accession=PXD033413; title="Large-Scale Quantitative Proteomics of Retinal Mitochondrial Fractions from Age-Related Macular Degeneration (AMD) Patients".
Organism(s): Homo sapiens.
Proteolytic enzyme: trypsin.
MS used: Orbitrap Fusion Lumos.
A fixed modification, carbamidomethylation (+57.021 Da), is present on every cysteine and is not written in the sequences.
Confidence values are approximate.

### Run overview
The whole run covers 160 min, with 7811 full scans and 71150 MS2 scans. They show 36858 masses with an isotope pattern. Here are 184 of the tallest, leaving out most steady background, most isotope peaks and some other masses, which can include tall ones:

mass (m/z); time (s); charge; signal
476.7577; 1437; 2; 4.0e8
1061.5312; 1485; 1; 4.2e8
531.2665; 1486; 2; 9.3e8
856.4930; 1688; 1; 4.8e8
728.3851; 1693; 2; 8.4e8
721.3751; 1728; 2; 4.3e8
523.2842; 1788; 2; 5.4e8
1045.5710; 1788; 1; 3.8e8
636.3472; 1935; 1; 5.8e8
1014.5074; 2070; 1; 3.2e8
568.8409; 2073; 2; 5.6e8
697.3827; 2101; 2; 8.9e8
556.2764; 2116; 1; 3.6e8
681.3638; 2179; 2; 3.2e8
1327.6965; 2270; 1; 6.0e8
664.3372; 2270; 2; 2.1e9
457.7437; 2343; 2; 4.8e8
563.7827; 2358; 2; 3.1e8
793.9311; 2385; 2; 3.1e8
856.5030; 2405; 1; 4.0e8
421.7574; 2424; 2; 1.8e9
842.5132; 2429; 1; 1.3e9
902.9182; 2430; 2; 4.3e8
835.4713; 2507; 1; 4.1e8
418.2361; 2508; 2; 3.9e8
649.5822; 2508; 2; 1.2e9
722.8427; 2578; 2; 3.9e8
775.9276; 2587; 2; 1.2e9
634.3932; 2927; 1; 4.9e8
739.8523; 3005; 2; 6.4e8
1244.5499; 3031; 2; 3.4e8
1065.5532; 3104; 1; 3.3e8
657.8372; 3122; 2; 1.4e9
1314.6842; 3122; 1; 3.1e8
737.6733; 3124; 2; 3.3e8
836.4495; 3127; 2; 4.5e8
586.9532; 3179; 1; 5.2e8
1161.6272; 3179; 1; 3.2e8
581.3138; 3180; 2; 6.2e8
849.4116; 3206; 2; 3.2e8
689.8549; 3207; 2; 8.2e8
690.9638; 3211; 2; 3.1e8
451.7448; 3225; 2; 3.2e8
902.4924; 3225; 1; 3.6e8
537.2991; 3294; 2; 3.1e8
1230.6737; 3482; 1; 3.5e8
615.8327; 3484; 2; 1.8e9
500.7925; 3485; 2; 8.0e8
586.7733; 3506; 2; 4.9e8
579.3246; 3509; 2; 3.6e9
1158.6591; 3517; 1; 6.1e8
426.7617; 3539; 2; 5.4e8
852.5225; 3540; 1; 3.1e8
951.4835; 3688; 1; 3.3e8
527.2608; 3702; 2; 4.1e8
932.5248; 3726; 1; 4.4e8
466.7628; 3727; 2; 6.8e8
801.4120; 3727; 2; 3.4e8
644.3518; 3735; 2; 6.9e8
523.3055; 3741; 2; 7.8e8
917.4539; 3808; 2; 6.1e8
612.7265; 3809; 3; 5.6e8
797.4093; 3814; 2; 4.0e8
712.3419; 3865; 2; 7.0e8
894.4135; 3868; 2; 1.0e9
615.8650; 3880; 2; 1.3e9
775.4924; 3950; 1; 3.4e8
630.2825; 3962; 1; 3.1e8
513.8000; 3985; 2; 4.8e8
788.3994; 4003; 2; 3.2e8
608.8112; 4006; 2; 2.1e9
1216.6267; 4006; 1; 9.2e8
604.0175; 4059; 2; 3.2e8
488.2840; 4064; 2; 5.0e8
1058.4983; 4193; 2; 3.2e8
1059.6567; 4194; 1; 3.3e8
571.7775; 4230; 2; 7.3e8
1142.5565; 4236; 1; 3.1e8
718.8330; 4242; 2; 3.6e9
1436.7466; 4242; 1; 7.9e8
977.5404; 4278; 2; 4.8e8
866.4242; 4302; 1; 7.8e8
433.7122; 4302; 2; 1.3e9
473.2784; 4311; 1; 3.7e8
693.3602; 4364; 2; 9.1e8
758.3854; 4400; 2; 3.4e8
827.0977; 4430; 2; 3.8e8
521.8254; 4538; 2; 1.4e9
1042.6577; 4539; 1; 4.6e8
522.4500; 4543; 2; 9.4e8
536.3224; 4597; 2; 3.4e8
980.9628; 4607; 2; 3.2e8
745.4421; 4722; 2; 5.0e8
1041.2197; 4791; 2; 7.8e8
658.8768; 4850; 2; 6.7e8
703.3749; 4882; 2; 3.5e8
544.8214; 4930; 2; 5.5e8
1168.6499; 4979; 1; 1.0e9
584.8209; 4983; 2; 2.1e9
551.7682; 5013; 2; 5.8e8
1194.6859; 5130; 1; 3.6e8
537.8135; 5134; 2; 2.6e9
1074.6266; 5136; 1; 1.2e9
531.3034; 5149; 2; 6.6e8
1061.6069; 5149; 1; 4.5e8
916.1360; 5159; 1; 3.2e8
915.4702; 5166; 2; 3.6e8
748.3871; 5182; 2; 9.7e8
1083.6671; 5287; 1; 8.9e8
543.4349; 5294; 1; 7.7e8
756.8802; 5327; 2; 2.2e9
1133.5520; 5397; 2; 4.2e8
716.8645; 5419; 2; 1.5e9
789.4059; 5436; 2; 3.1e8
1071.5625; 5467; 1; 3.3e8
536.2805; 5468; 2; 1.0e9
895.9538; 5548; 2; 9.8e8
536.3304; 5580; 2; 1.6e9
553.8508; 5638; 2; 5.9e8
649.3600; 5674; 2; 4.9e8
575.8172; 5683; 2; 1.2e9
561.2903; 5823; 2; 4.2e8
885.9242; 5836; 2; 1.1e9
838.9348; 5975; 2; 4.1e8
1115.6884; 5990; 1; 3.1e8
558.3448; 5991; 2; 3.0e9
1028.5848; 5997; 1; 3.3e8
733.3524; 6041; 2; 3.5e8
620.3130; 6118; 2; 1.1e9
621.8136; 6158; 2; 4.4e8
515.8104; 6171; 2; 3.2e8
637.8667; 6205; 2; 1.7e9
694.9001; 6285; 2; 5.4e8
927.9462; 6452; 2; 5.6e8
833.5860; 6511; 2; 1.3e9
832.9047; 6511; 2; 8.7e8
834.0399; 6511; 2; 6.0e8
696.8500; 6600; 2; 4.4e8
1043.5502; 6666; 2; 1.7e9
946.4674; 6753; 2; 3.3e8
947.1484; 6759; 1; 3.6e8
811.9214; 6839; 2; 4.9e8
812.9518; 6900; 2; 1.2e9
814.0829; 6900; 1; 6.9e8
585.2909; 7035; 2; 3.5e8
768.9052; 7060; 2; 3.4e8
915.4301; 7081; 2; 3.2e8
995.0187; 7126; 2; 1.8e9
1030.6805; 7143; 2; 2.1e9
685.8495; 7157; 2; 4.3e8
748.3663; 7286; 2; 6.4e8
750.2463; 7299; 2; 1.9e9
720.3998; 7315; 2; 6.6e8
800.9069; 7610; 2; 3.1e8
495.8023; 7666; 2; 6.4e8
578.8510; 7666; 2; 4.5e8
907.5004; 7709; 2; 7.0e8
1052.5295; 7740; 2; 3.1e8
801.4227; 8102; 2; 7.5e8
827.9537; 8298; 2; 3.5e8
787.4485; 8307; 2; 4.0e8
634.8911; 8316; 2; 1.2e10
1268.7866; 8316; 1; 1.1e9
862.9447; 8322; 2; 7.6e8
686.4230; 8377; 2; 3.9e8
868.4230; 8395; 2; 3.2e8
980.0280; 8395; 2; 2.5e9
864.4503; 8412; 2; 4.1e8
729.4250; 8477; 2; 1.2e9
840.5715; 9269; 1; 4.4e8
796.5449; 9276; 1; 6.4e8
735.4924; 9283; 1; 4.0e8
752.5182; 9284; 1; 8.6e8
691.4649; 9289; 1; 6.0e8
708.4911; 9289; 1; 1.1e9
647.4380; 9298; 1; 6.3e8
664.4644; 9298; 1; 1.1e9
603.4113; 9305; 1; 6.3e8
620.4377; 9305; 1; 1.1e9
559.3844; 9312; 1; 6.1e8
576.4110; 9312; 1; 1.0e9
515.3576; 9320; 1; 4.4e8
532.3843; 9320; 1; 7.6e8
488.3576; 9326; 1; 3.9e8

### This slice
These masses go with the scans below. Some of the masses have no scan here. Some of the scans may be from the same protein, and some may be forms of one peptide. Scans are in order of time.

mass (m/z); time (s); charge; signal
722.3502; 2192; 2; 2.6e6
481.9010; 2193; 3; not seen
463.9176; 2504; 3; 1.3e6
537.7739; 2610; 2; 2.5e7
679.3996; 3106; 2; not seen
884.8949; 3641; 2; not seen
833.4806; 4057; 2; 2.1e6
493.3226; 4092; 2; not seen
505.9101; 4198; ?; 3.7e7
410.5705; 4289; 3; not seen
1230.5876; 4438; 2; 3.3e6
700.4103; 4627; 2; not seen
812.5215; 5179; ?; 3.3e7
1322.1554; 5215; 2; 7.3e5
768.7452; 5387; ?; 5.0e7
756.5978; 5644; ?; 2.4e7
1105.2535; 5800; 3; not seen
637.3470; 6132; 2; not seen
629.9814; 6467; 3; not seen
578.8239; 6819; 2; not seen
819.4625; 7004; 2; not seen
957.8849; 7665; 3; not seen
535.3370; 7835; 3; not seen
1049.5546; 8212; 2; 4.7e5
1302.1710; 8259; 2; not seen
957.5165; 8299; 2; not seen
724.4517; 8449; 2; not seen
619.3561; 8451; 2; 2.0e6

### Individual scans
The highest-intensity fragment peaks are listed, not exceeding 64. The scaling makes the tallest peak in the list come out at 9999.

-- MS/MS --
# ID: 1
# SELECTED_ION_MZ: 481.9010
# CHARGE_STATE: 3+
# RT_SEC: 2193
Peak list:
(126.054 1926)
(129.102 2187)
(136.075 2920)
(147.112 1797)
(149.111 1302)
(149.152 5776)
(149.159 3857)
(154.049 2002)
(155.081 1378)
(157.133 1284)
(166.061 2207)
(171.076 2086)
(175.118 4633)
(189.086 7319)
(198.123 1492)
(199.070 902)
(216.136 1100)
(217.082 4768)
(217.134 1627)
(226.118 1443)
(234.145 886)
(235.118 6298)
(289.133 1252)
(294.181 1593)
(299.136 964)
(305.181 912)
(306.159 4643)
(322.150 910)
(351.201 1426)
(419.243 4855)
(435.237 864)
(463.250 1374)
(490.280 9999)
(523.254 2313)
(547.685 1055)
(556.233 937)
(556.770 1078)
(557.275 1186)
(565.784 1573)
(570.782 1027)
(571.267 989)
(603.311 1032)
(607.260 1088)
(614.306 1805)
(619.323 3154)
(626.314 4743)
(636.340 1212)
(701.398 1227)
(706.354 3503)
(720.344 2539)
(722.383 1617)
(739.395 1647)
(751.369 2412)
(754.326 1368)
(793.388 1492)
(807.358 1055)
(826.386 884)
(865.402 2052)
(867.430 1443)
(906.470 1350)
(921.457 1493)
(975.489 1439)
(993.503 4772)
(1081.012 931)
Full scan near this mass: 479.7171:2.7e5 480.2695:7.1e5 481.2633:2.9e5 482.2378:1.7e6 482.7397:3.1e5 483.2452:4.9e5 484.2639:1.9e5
Ranked matches:
  SEPHSLSSEALMR 0.99
Matched peaks: y1 175.118, a2 189.086, b2-18 199.070, b2 217.082, int PH 235.118, y2-17 289.133, y2 306.159, int PHS 322.150, y3 419.243, int PHSL 435.237, y4 490.280, y10-17^2 557.275, y10^2 565.784, y11^2 614.306, y5 619.323, y6 706.354, y7 793.388, b8-18 807.358, y8 906.470, y9-18 975.489, y9 993.503

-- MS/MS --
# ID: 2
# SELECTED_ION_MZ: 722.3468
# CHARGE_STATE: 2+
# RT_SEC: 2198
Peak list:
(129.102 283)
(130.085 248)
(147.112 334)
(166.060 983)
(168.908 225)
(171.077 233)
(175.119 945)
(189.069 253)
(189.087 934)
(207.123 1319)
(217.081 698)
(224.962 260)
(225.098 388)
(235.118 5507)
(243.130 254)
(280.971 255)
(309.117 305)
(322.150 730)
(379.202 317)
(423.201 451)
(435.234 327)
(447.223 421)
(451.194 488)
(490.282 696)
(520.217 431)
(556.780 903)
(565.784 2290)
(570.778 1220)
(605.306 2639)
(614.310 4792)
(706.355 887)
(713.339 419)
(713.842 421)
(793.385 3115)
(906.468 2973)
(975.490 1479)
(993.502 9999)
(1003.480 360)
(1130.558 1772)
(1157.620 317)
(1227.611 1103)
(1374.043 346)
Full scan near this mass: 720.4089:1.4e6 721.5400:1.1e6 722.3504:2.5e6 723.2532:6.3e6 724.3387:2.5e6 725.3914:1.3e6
The same neutral mass as scan 1, at another charge and at about the same time. Recurring here: that scan's y1, y4, y6, y7, y8, y9, y10^2 and y11^2.
Ranked matches:
  SEPHSLSSEALMR 0.99
Matched peaks: y1 175.119, a2 189.087, int PH-28 207.123, b2 217.081, int HS 225.098, int PH 235.118, int PHS 322.150, a4 423.201, int PHSL 435.234, b4 451.194, y4 490.282, b5-18 520.217, y10-18^2 556.780, y10^2 565.784, y11-18^2 605.306, y11^2 614.310, y6 706.355, parent-18^2 713.339, parent-17^2 713.842, y7 793.385, y8 906.468, y9-18 975.490, y9 993.502, y10 1130.558, y11 1227.611

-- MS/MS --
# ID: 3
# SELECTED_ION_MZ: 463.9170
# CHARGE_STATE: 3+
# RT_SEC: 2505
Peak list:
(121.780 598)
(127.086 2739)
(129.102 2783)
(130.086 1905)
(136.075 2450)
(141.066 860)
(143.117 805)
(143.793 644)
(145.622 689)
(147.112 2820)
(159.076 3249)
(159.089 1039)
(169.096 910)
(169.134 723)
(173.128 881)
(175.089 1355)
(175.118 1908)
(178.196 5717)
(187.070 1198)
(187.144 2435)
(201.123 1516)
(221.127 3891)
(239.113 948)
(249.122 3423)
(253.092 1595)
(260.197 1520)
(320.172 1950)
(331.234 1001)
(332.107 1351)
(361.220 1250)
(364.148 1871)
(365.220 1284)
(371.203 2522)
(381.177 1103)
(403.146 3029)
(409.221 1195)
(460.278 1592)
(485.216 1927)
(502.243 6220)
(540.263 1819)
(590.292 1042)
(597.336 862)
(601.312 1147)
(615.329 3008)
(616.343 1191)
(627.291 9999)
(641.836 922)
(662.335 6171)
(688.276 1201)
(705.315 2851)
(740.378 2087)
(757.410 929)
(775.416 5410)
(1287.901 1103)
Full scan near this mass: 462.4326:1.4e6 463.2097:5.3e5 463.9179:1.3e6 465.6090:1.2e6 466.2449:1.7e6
Ranked matches:
  KQNMILSDEAIK 0.99
Matched peaks: y1-18 129.102, y1-17 130.086, y1 147.112, y2 260.197, y3 331.234, int SDE 332.107, b3 371.203, int SDEA 403.146, y4 460.278, b4-17 485.216, b4 502.243, b5 615.329, y6 662.335, y7-18 757.410, y7 775.416

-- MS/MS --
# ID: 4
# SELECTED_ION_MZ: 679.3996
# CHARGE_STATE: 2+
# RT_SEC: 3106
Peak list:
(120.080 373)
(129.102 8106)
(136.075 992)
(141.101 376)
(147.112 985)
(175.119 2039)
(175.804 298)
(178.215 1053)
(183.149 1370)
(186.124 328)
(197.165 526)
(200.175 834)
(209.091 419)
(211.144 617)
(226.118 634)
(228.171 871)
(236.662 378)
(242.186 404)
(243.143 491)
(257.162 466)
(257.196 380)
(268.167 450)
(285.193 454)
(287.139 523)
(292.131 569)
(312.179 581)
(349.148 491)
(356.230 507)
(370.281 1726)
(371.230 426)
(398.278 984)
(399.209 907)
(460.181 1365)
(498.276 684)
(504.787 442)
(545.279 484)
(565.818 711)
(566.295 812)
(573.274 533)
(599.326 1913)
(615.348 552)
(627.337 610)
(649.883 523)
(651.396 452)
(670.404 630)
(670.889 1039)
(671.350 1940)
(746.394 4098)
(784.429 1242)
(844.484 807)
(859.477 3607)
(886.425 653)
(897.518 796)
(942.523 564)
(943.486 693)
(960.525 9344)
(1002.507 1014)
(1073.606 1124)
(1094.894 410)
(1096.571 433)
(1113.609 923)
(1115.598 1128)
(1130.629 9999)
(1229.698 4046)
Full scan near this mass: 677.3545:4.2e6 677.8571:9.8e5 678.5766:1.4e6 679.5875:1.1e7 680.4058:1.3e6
Ranked matches:
  KVGITLFTVSHR 0.99
Matched peaks: F immonium 120.080, y1 175.119, a2 200.175, b2-17 211.144, b2 228.171, a3 257.196, b3-17 268.167, b3 285.193, y2 312.179, a4 370.281, int VGIT 371.230, b4 398.278, y3 399.209, y4 498.276, y10^2 565.818, y5 599.326, y11^2 615.348, parent-17^2 670.889, y6 746.394, y7 859.477, y8-18 942.523, y8 960.525, y9 1073.606, y10-17 1113.609, y10 1130.629, y11 1229.698

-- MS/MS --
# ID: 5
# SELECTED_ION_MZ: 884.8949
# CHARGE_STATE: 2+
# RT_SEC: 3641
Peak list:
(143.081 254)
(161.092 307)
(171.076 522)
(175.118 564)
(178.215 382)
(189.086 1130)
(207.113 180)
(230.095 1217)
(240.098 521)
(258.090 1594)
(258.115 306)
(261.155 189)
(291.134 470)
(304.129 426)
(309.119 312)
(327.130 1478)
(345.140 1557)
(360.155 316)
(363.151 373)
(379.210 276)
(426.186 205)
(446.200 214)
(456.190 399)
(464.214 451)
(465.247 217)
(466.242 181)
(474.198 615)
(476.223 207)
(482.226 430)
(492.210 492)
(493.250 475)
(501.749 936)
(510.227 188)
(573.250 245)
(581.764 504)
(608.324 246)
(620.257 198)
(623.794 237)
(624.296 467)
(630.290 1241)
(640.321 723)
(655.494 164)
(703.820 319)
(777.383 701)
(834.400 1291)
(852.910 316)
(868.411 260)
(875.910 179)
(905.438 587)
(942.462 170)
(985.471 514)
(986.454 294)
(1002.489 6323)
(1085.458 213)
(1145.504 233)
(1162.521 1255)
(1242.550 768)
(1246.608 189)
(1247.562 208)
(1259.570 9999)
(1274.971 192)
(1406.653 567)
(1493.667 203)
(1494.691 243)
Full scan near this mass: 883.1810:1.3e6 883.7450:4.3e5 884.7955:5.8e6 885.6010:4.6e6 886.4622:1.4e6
Ranked matches:
  STSSFPCPAGHFNGFR 0.99
Matched peaks: a2 161.092, b2-18 171.076, y1 175.118, b2 189.086, int PC-28 230.095, int PC 258.090, b4-18 345.140, b4 363.151, y3 379.210, y4-17 476.223, a5 482.226, b5-18 492.210, y4 493.250, y9^2 501.749, b5 510.227, y10-17^2 573.250, y10^2 581.764, int PCPAGH 620.257, y11^2 630.290, y5 640.321, y12^2 703.820, y6 777.383, y7 834.400, y8 905.438, y9-17 985.471, y9 1002.489, y10-17 1145.504, y10 1162.521, y11-17 1242.550, y11 1259.570, y12 1406.653, y13 1493.667

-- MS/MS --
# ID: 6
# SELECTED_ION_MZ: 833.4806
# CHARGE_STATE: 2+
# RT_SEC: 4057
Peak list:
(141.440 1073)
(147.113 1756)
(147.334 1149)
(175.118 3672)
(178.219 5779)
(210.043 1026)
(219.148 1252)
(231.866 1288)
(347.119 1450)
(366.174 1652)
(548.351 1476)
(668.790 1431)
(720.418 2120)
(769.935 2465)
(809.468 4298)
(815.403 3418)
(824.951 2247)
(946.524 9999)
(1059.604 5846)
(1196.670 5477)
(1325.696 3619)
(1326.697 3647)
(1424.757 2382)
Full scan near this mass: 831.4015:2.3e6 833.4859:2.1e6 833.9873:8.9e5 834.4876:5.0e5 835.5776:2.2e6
Ranked matches:
  KLVEHLHNFILFR 0.99
Matched peaks: y1 175.118, int VEH 366.174, y4 548.351, y6 809.468, y7 946.524, y8 1059.604, y9 1196.670, y10 1325.696, y10+i 1326.697, y11 1424.757

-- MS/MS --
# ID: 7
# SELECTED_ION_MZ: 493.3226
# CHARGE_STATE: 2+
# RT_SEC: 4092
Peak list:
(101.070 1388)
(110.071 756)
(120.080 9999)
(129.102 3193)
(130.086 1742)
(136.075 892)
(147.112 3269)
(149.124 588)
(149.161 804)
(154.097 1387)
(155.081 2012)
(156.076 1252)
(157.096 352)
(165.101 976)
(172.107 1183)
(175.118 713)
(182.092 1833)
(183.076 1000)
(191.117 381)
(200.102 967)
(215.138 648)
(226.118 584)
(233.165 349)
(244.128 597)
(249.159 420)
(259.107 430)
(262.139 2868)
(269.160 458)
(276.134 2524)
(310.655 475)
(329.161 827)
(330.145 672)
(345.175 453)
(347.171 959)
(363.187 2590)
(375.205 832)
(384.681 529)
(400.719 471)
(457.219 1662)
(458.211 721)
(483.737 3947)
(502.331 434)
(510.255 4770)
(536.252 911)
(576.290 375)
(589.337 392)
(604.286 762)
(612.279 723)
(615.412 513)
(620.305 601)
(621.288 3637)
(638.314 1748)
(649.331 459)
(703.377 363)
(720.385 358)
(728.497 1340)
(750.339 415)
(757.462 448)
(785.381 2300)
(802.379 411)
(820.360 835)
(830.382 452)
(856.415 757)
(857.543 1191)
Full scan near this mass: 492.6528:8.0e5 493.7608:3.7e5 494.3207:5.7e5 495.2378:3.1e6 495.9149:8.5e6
Ranked matches:
  KELLTLIR 0.85
  something else 0.15
Matched peaks: y1 175.118, y4 502.331, y5 615.412, y6 728.497, y7 857.543

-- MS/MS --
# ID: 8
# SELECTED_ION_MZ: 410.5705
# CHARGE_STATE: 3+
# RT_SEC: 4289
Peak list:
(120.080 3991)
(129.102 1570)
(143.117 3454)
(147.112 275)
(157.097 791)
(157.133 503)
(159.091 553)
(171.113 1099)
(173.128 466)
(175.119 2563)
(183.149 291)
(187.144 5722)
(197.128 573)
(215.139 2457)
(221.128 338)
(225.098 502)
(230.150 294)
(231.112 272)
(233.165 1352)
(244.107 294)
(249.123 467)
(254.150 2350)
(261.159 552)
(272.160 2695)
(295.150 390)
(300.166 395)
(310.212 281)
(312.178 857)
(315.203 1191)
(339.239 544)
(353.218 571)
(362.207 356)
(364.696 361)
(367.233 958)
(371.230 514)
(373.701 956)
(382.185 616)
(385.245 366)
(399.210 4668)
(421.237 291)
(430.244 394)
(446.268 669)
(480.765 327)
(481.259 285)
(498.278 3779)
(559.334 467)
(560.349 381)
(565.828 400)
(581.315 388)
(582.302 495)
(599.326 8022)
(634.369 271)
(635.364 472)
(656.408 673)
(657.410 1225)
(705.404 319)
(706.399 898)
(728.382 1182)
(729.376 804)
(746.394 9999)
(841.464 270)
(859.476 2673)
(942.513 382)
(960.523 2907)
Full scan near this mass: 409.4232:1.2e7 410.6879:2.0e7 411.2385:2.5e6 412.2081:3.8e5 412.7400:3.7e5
Against scan 4, the neutral mass is about 128.09 Da lighter. The peaks in common include scan 4's y1, y2, y3, y4, y5, y6, y7 and y8. Shifted by that mass: scan 4's b3 to 157.097 (b2 here).
Ranked matches:
  VGITLFTVSHR 0.99
Matched peaks: F immonium 120.080, a2 129.102, int GI-28 143.117, b2 157.097, int GI 171.113, y1 175.119, int IT-28 187.144, int IT-18 197.128, int IT 215.139, int FT-28 221.128, int SH 225.098, int FT-18 231.112, int LF-28 233.165, int FT 249.123, int GIT-18 254.150, int LF 261.159, int GIT 272.160, y2-17 295.150, y5^2 300.166, y2 312.178, b4-18 353.218, int TLF 362.207, y6-18^2 364.696, b4 371.230, y6^2 373.701, y3-17 382.185, int GITL 385.245, y3 399.210, y7-18^2 421.237, y7^2 430.244, y8^2 480.765, y4 498.278, y5-18 581.315, y5-17 582.302, y5 599.326, y6-18 728.382, y6-17 729.376, y6 746.394, y7-18 841.464, y7 859.476, y8-18 942.513, y8 960.523

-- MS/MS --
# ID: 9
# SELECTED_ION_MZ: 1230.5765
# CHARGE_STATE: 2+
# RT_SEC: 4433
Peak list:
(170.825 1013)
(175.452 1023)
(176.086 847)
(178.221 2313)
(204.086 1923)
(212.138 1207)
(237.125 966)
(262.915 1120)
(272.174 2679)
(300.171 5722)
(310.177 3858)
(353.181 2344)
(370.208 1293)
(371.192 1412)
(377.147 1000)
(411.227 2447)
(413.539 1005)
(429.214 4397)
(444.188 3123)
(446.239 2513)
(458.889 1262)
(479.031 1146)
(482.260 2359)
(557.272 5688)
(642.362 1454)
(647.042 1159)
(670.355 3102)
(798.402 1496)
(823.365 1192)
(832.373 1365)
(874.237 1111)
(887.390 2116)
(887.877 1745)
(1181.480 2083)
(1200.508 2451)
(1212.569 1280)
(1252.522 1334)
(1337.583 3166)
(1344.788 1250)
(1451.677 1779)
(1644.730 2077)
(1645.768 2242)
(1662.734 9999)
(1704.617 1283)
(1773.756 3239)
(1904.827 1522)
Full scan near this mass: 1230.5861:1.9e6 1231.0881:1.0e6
Ranked matches:
  IWEQIQPDLHTNDECVATYK 0.99
Matched peaks: a2 272.174, b2 300.171, y2 310.177, int EQI-18 353.181, int QIQ 370.208, int EQI 371.192, y3 411.227, b3 429.214, int WEQ 444.188, y4 482.260, b4 557.272, a5 642.362, b5 670.355, y14-17^2 823.365, y15-17^2 887.390, y10 1200.508, y11 1337.583, y14-18 1644.730, y14 1662.734, y15-17 1773.756

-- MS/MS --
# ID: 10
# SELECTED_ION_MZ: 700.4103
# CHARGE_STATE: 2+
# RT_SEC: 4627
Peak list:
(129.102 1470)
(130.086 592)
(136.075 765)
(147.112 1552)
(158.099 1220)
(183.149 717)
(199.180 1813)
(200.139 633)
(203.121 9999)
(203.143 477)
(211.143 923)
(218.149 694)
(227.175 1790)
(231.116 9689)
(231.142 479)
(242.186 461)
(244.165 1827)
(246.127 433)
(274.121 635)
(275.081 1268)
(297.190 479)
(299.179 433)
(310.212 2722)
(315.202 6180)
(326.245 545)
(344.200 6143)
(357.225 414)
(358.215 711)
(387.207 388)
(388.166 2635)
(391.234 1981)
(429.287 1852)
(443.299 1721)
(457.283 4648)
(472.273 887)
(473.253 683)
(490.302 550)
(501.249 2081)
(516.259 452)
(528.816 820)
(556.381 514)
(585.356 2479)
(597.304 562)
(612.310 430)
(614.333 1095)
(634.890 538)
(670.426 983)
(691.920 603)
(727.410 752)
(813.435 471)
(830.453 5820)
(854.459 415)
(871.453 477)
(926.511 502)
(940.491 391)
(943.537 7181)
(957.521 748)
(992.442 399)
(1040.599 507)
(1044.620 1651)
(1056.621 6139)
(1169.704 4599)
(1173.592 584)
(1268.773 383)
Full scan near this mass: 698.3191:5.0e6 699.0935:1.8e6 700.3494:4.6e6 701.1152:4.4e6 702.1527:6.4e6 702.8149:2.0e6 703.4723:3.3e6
Ranked matches:
  MVILLCNLKPAK 0.99
Matched peaks: y1-18 129.102, y1-17 130.086, y1 147.112, int IL-28 199.180, y2-18 200.139, a2 203.121, y2 218.149, int IL 227.175, b2 231.116, int LK 242.186, int LC-28 246.127, int LC 274.121, int CN 275.081, y3-18 297.190, y3 315.202, int VIL 326.245, b3 344.200, int LLC 387.207, int LCN 388.166, a4 429.287, y4 443.299, b4 457.283, y8^2 472.273, int LLCN 501.249, int CNLK 516.259, y9^2 528.816, y5 556.381, y10^2 585.356, y11^2 634.890, y6 670.426, y7 830.453, y8-17 926.511, b8-17 940.491, y8 943.537, b8 957.521, y9 1056.621, y10 1169.704, y11 1268.773

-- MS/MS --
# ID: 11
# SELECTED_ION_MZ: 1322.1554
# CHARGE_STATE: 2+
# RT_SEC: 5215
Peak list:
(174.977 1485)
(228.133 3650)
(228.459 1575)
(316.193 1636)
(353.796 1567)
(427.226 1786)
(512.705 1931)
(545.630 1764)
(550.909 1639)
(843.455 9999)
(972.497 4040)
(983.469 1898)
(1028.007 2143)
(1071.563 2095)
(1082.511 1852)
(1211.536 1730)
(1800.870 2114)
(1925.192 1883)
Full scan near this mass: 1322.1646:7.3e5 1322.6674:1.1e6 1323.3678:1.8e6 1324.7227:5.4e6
Ranked matches:
  VQAQYPGVCINNEVVEPSAEQIAK 0.60
  something else 0.40
Matched peaks: b2 228.133, b4 427.226, y8 843.455, y9 972.497, y10 1071.563

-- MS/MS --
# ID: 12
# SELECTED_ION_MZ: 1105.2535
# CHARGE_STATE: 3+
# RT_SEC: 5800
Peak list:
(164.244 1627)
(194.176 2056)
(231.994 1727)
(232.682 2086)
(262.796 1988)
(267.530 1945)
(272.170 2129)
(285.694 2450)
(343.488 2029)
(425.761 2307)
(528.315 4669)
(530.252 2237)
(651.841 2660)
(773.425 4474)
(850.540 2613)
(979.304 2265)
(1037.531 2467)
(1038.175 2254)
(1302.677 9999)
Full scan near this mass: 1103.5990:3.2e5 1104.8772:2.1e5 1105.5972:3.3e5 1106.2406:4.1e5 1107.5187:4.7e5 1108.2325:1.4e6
Ranked matches:
  KAGSALPGFANSPAGSTSVVLVPPAHGTLVPDGNK 0.60
  something else 0.40
Matched peaks: b6 528.315, y5 530.252, y13^2 651.841, y10 1037.531, y13 1302.677

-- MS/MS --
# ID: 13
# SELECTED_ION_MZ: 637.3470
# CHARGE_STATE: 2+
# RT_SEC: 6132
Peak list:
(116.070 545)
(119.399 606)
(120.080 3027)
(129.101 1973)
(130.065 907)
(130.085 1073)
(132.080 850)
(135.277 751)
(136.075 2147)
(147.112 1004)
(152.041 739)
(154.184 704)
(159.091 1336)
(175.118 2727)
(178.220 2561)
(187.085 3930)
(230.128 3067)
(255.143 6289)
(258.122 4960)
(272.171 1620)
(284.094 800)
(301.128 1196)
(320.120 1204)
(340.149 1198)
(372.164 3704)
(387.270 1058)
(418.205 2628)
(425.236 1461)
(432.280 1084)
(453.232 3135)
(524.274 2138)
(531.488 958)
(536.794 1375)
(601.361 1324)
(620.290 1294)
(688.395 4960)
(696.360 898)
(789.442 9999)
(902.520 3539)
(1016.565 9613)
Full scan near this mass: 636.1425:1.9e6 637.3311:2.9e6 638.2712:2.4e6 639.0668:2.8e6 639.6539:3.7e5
Ranked matches:
  AWNLTSVDLVR 0.99
Matched peaks: W immonium 159.091, y1 175.118, a2 230.128, b2 258.122, int WN 301.128, b3 372.164, y3 387.270, y5 601.361, y6 688.395, y7 789.442, y8 902.520, y9 1016.565

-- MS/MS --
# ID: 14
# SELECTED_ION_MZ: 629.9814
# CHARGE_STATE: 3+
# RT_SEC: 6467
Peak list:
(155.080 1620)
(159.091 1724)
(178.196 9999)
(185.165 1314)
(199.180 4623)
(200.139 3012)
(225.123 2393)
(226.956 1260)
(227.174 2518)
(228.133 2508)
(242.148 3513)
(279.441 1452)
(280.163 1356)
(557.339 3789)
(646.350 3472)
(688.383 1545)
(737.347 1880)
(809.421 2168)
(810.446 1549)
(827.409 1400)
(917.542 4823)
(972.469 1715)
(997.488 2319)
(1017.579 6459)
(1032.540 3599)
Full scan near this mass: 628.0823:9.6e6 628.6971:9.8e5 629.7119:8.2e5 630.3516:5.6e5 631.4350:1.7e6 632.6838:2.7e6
Ranked matches:
  NLLQMTDVYYSPTSVR via the M+1 peak 0.90
Matched peaks: a2 200.139, b2 228.133, y5^2 280.163, y6 646.350, y7 809.421, y8 972.469

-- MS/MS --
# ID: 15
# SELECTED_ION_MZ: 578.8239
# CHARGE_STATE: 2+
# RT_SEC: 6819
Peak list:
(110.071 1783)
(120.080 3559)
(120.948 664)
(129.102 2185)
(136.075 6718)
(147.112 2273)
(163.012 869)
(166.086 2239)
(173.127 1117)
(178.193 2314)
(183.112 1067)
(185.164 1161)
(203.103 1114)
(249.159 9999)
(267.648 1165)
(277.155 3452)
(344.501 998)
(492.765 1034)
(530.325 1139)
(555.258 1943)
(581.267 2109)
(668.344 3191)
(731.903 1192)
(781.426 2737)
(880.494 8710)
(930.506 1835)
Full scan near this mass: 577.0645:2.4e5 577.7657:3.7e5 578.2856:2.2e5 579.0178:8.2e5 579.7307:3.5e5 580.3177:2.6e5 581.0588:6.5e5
Ranked matches:
  YIVLLCFTK 0.99
Matched peaks: F immonium 120.080, y1-18 129.102, Y immonium 136.075, y1 147.112, a2 249.159, b2 277.155, y4 555.258, y5 668.344, y6 781.426, y7 880.494

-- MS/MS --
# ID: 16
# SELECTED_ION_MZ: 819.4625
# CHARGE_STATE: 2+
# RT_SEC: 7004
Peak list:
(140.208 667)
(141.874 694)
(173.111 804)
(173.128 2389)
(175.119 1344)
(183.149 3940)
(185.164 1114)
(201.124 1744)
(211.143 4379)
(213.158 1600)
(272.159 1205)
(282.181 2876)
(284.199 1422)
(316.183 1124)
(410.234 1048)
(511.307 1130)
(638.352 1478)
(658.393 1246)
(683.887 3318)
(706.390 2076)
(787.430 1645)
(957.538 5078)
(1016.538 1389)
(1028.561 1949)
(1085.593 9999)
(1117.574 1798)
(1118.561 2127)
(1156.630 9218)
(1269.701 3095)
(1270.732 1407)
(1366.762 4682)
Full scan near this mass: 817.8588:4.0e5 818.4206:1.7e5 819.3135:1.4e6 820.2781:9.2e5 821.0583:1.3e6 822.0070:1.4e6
Ranked matches:
  SLAPLAGAGLELQLER 0.99
Matched peaks: a2 173.128, y1 175.119, int PL-28 183.149, b2 201.124, int PL 211.143, b3 272.159, int LAP 282.181, y5 658.393, y13^2 683.887, y6 787.430, y8 957.538, y9 1028.561, y10 1085.593, y11 1156.630, y12 1269.701, y13 1366.762

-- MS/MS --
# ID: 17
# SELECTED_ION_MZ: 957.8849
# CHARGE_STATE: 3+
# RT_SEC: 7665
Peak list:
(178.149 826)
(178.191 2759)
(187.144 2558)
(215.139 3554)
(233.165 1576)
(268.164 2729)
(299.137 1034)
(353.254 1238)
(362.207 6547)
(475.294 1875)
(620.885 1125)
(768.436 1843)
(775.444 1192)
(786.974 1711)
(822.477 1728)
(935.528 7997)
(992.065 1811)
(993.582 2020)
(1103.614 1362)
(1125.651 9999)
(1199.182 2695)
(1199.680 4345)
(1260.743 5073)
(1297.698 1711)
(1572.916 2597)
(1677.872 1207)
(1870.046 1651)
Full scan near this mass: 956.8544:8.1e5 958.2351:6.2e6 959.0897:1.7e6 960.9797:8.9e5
Ranked matches:
  TLFIFPGLLPEAPSKPGLPKPQATVPR 0.90
Matched peaks: a2 187.144, b2 215.139, int PGL 268.164, b3 362.207, b4 475.294, y7 768.436, y16^2 822.477, y18^2 935.528, y19^2 992.065, y9 993.582, y22^2 1125.651, y23^2 1199.182, y23^2+i 1199.680, y12 1260.743, y15 1572.916, y18 1870.046

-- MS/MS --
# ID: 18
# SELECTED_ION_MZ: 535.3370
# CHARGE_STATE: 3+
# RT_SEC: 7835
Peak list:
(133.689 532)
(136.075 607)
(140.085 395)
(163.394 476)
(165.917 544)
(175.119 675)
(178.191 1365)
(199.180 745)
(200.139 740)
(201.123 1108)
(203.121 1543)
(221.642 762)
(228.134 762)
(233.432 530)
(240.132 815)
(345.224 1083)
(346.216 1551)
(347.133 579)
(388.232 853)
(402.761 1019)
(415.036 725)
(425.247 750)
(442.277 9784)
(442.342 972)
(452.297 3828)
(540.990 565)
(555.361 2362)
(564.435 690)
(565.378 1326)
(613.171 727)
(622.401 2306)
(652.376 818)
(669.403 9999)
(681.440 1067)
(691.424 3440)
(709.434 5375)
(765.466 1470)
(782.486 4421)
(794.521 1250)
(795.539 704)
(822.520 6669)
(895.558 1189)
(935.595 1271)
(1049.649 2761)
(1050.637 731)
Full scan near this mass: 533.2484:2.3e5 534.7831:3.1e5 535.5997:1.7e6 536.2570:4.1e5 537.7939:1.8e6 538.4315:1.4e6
Ranked matches:
  RVPVLGSLLNLPGIR 0.99
Matched peaks: y1 175.119, int LN-28 200.139, int SL 201.123, y4^2 221.642, int LN 228.134, y3 345.224, b7-18^2 346.216, b8-18^2 402.761, y4-17 425.247, y4 442.277, b4 452.297, y5 555.361, b5 565.378, b6 622.401, y6-17 652.376, y6 669.403, a7 681.440, b7-18 691.424, b7 709.434, y7-17 765.466, y7 782.486, a8 794.521, b8 822.520, b9 935.595, b10 1049.649

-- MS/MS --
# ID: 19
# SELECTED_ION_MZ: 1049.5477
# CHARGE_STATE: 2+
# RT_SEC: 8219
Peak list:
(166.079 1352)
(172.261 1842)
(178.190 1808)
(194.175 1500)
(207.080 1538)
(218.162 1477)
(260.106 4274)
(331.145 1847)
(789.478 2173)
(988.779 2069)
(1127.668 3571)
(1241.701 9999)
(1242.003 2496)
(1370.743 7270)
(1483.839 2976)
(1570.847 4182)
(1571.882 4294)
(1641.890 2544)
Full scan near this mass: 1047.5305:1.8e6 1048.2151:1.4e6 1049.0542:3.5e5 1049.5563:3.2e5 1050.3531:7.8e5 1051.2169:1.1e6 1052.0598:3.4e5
Ranked matches:
  WQNVSLESWNQPRKLGR 0.90
Matched peaks: y10 1241.701, y11 1370.743, y12 1483.839, y13 1570.847

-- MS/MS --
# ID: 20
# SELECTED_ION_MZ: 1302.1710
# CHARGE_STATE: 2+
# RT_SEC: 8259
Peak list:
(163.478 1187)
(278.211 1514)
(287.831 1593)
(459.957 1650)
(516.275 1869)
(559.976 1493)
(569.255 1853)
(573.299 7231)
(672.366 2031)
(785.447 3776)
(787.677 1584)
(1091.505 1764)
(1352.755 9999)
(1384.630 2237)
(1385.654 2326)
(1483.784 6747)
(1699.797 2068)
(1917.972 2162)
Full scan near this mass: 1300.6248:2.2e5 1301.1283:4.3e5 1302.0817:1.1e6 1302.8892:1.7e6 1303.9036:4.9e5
Ranked matches:
  ETLQDVSFTVMPGQTLALVGPSGAGK 0.90
Matched peaks: y6 516.275, b5-18 569.255, y7 573.299, y8 672.366, y9 785.447, y15 1352.755, y16 1483.784, y20 1917.972

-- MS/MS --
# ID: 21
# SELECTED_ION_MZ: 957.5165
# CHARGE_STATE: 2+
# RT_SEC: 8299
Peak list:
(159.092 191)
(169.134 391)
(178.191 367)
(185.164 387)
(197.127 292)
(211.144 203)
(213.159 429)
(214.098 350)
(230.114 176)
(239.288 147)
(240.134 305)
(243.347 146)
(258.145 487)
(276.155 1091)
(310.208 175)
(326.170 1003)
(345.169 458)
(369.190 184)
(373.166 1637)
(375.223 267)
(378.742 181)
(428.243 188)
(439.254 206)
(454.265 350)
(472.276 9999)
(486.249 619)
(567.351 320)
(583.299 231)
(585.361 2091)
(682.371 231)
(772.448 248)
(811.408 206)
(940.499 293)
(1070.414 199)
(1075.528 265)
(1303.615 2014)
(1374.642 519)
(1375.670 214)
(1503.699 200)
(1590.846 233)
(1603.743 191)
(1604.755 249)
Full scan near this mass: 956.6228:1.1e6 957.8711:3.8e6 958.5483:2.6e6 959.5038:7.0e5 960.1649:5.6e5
Ranked matches:
  ATQPMKSVLWWLPVEK via the M+1 peak 0.45
  something else 0.55
Matched peaks: W immonium 159.092, int PV-28 169.134, int VL-28 185.164, int PV 197.127, int LP 211.144, int VL 213.159, int TQ 230.114, y2-18 258.145, y2 276.155, int PVE 326.170, int WW-28 345.169, int WW 373.166, y3 375.223, int LPVE 439.254, y4-18 454.265, y4 472.276, int LWW 486.249, y5-18 567.351, int WWLP 583.299, y5 585.361, y7-17 940.499

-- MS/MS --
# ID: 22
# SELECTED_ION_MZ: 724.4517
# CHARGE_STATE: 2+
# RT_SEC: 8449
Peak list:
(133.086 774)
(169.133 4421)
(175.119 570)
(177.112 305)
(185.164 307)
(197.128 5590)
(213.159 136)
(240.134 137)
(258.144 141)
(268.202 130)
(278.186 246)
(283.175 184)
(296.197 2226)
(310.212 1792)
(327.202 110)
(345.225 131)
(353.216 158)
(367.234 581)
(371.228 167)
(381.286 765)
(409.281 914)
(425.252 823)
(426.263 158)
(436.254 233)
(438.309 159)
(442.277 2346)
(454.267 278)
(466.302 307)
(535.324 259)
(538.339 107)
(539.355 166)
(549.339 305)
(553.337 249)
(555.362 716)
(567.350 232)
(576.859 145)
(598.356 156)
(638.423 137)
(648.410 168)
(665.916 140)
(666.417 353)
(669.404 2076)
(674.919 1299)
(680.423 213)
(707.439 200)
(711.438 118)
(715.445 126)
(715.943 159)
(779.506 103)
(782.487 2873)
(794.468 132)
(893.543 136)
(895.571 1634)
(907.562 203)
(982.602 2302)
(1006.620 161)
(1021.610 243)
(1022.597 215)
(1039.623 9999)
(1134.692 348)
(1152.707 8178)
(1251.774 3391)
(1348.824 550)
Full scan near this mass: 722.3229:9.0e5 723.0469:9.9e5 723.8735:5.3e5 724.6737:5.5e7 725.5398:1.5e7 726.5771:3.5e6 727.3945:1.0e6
Relative to scan 18, the neutral mass is about 156.10 Da lighter. Recurring here: scan 18's y1, y3, y4, y5, y6 and y7. Shifted by that mass: scan 18's b4 to 296.197 (b3 here), b5 to 409.281 (b4 here), b6 to 466.302 (b5 here), b7 to 553.337 (b6 here), b8 to 666.417 (b7 here).
Ranked matches:
  VPVLGSLLNLPGIR 0.99
Matched peaks: a2 169.133, y1 175.119, int VL-28 185.164, b2 197.128, int VL 213.159, int LGS-18 240.134, int LGS 258.144, a3 268.202, b3-18 278.186, b3 296.197, int PVL 310.212, y3 345.225, int PVLG 367.234, int LGSL 371.228, a4 381.286, b4 409.281, y4-17 425.252, a5 438.309, y4 442.277, int PVLGS 454.267, b5 466.302, b6-18 535.324, y5-17 538.339, b6 553.337, y5 555.362, int PVLGSL 567.350, y11^2 576.859, a7 638.423, b7-18 648.410, y13-18^2 665.916, b7 666.417, y6 669.404, y13^2 674.919, parent-18^2 715.445, parent-17^2 715.943, b8 779.506, y7 782.487, b9 893.543, y8 895.571, y9 982.602, b10 1006.620, y10-18 1021.610, y10-17 1022.597, y10 1039.623, y11-18 1134.692, y11 1152.707, y12 1251.774, y13 1348.824

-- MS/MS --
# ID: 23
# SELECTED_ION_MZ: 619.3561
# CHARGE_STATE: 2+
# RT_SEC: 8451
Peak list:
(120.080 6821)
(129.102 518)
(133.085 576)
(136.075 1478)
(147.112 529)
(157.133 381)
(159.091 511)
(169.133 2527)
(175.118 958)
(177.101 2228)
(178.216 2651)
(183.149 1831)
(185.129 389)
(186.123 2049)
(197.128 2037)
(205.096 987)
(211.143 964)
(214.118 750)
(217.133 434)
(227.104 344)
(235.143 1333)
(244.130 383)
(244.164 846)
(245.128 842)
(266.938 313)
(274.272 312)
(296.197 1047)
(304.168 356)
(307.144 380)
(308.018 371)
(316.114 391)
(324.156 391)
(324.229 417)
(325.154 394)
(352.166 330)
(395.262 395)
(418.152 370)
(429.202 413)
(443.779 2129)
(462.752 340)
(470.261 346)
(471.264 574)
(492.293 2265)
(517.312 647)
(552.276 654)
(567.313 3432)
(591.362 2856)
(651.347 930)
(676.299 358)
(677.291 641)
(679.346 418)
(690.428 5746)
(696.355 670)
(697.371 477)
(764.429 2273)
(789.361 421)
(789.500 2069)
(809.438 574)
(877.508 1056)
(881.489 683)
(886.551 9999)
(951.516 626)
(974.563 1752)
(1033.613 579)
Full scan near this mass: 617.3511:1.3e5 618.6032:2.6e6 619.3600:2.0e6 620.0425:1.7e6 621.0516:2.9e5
Ranked matches:
  GFFPVVVGFIR 0.99
Matched peaks: F immonium 120.080, int PV-28 169.133, y1 175.118, a2 177.101, int PV 197.128, b2 205.096, int FP-28 217.133, int FP 245.128, int PVV 296.197, int VGF 304.168, b3 352.166, int PVVV 395.262, y8^2 443.779, y4 492.293, y9^2 517.312, y5 591.362, y6 690.428, y7 789.500, y8 886.551, y9 1033.613
Further peaks fit a co-eluting peptide: NVFDEAILAALEPPEPK (3+), giving y1 147.112, b2 214.118, y2 244.164, y4 470.261, y5 567.313, y6 696.355, y7 809.438, y9 951.516

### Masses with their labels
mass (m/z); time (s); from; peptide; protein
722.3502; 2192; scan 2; SEPHSLSSEALMR; DIABLO
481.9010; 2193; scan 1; SEPHSLSSEALMR; DIABLO
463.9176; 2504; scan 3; KQNMILSDEAIK; MIA3
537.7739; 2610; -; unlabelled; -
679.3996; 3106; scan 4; KVGITLFTVSHR; ABCD3
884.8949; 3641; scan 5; STSSFPCPAGHFNGFR; LGALS3BP
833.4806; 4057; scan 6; KLVEHLHNFILFR; ABCD3
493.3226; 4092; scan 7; KELLTLIR; ACOX1
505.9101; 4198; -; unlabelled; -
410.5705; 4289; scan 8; VGITLFTVSHR; ABCD3
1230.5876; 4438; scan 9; IWEQIQPDLHTNDECVATYK; AIMP1
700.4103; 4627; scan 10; MVILLCNLKPAK; AIMP1
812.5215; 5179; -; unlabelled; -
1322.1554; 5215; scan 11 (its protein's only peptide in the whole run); VQAQYPGVCINNEVVEPSAEQIAK (uncertain); HNMT, if the peptide is right (rests on one peptide)
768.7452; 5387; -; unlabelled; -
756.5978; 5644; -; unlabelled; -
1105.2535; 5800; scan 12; KAGSALPGFANSPAGSTSVVLVPPAHGTLVPDGNK (uncertain); SEC16A, if the peptide is right
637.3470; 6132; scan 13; AWNLTSVDLVR; ACOX1
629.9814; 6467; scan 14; NLLQMTDVYYSPTSVR via the M+1 peak; HEG1
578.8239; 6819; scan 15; YIVLLCFTK; SLC30A5
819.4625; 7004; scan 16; SLAPLAGAGLELQLER; HEG1
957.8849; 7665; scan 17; TLFIFPGLLPEAPSKPGLPKPQATVPR; GPR108
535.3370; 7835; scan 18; RVPVLGSLLNLPGIR; GOLT1B
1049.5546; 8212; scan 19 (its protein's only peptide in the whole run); WQNVSLESWNQPRKLGR; JCAD (rests on one peptide)
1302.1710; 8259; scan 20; ETLQDVSFTVMPGQTLALVGPSGAGK; ABCB6
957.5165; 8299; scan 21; ATQPMKSVLWWLPVEK via the M+1 peak (only a guess); SUMF2, if the peptide is right
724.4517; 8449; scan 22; VPVLGSLLNLPGIR; GOLT1B
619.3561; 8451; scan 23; GFFPVVVGFIR; GOLT1B

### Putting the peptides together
- Scans 4, 6 and 8: 3 peptides of ATP-binding cassette sub-family D member 3 (ABCD3, P28288). These scans cover residues 298-310 and 615-626 of its 659 residues.
- Scans 7 and 13: 2 peptides of Peroxisomal acyl-coenzyme A oxidase 1 (ACOX1, Q15067). These scans cover residues 515-525 and 593-600 of its 660 residues.
- Scans 9 and 10: 2 peptides of Aminoacyl tRNA synthase complex-interacting multifunctional protein 1 (AIMP1, Q12904). These scans cover residues 206-217 and 270-289 of its 312 residues.
- Scans 14 and 16: 2 peptides of Protein HEG homolog 1 (HEG1, Q9ULI3). These scans cover residues 43-58 and 1322-1337 of its 1381 residues.
- Scans 18, 22 and 23: 3 peptides of Vesicle transport protein GOT1B (GOLT1B, Q9Y3E0). These scans cover residues 100-125 of its 138 residues.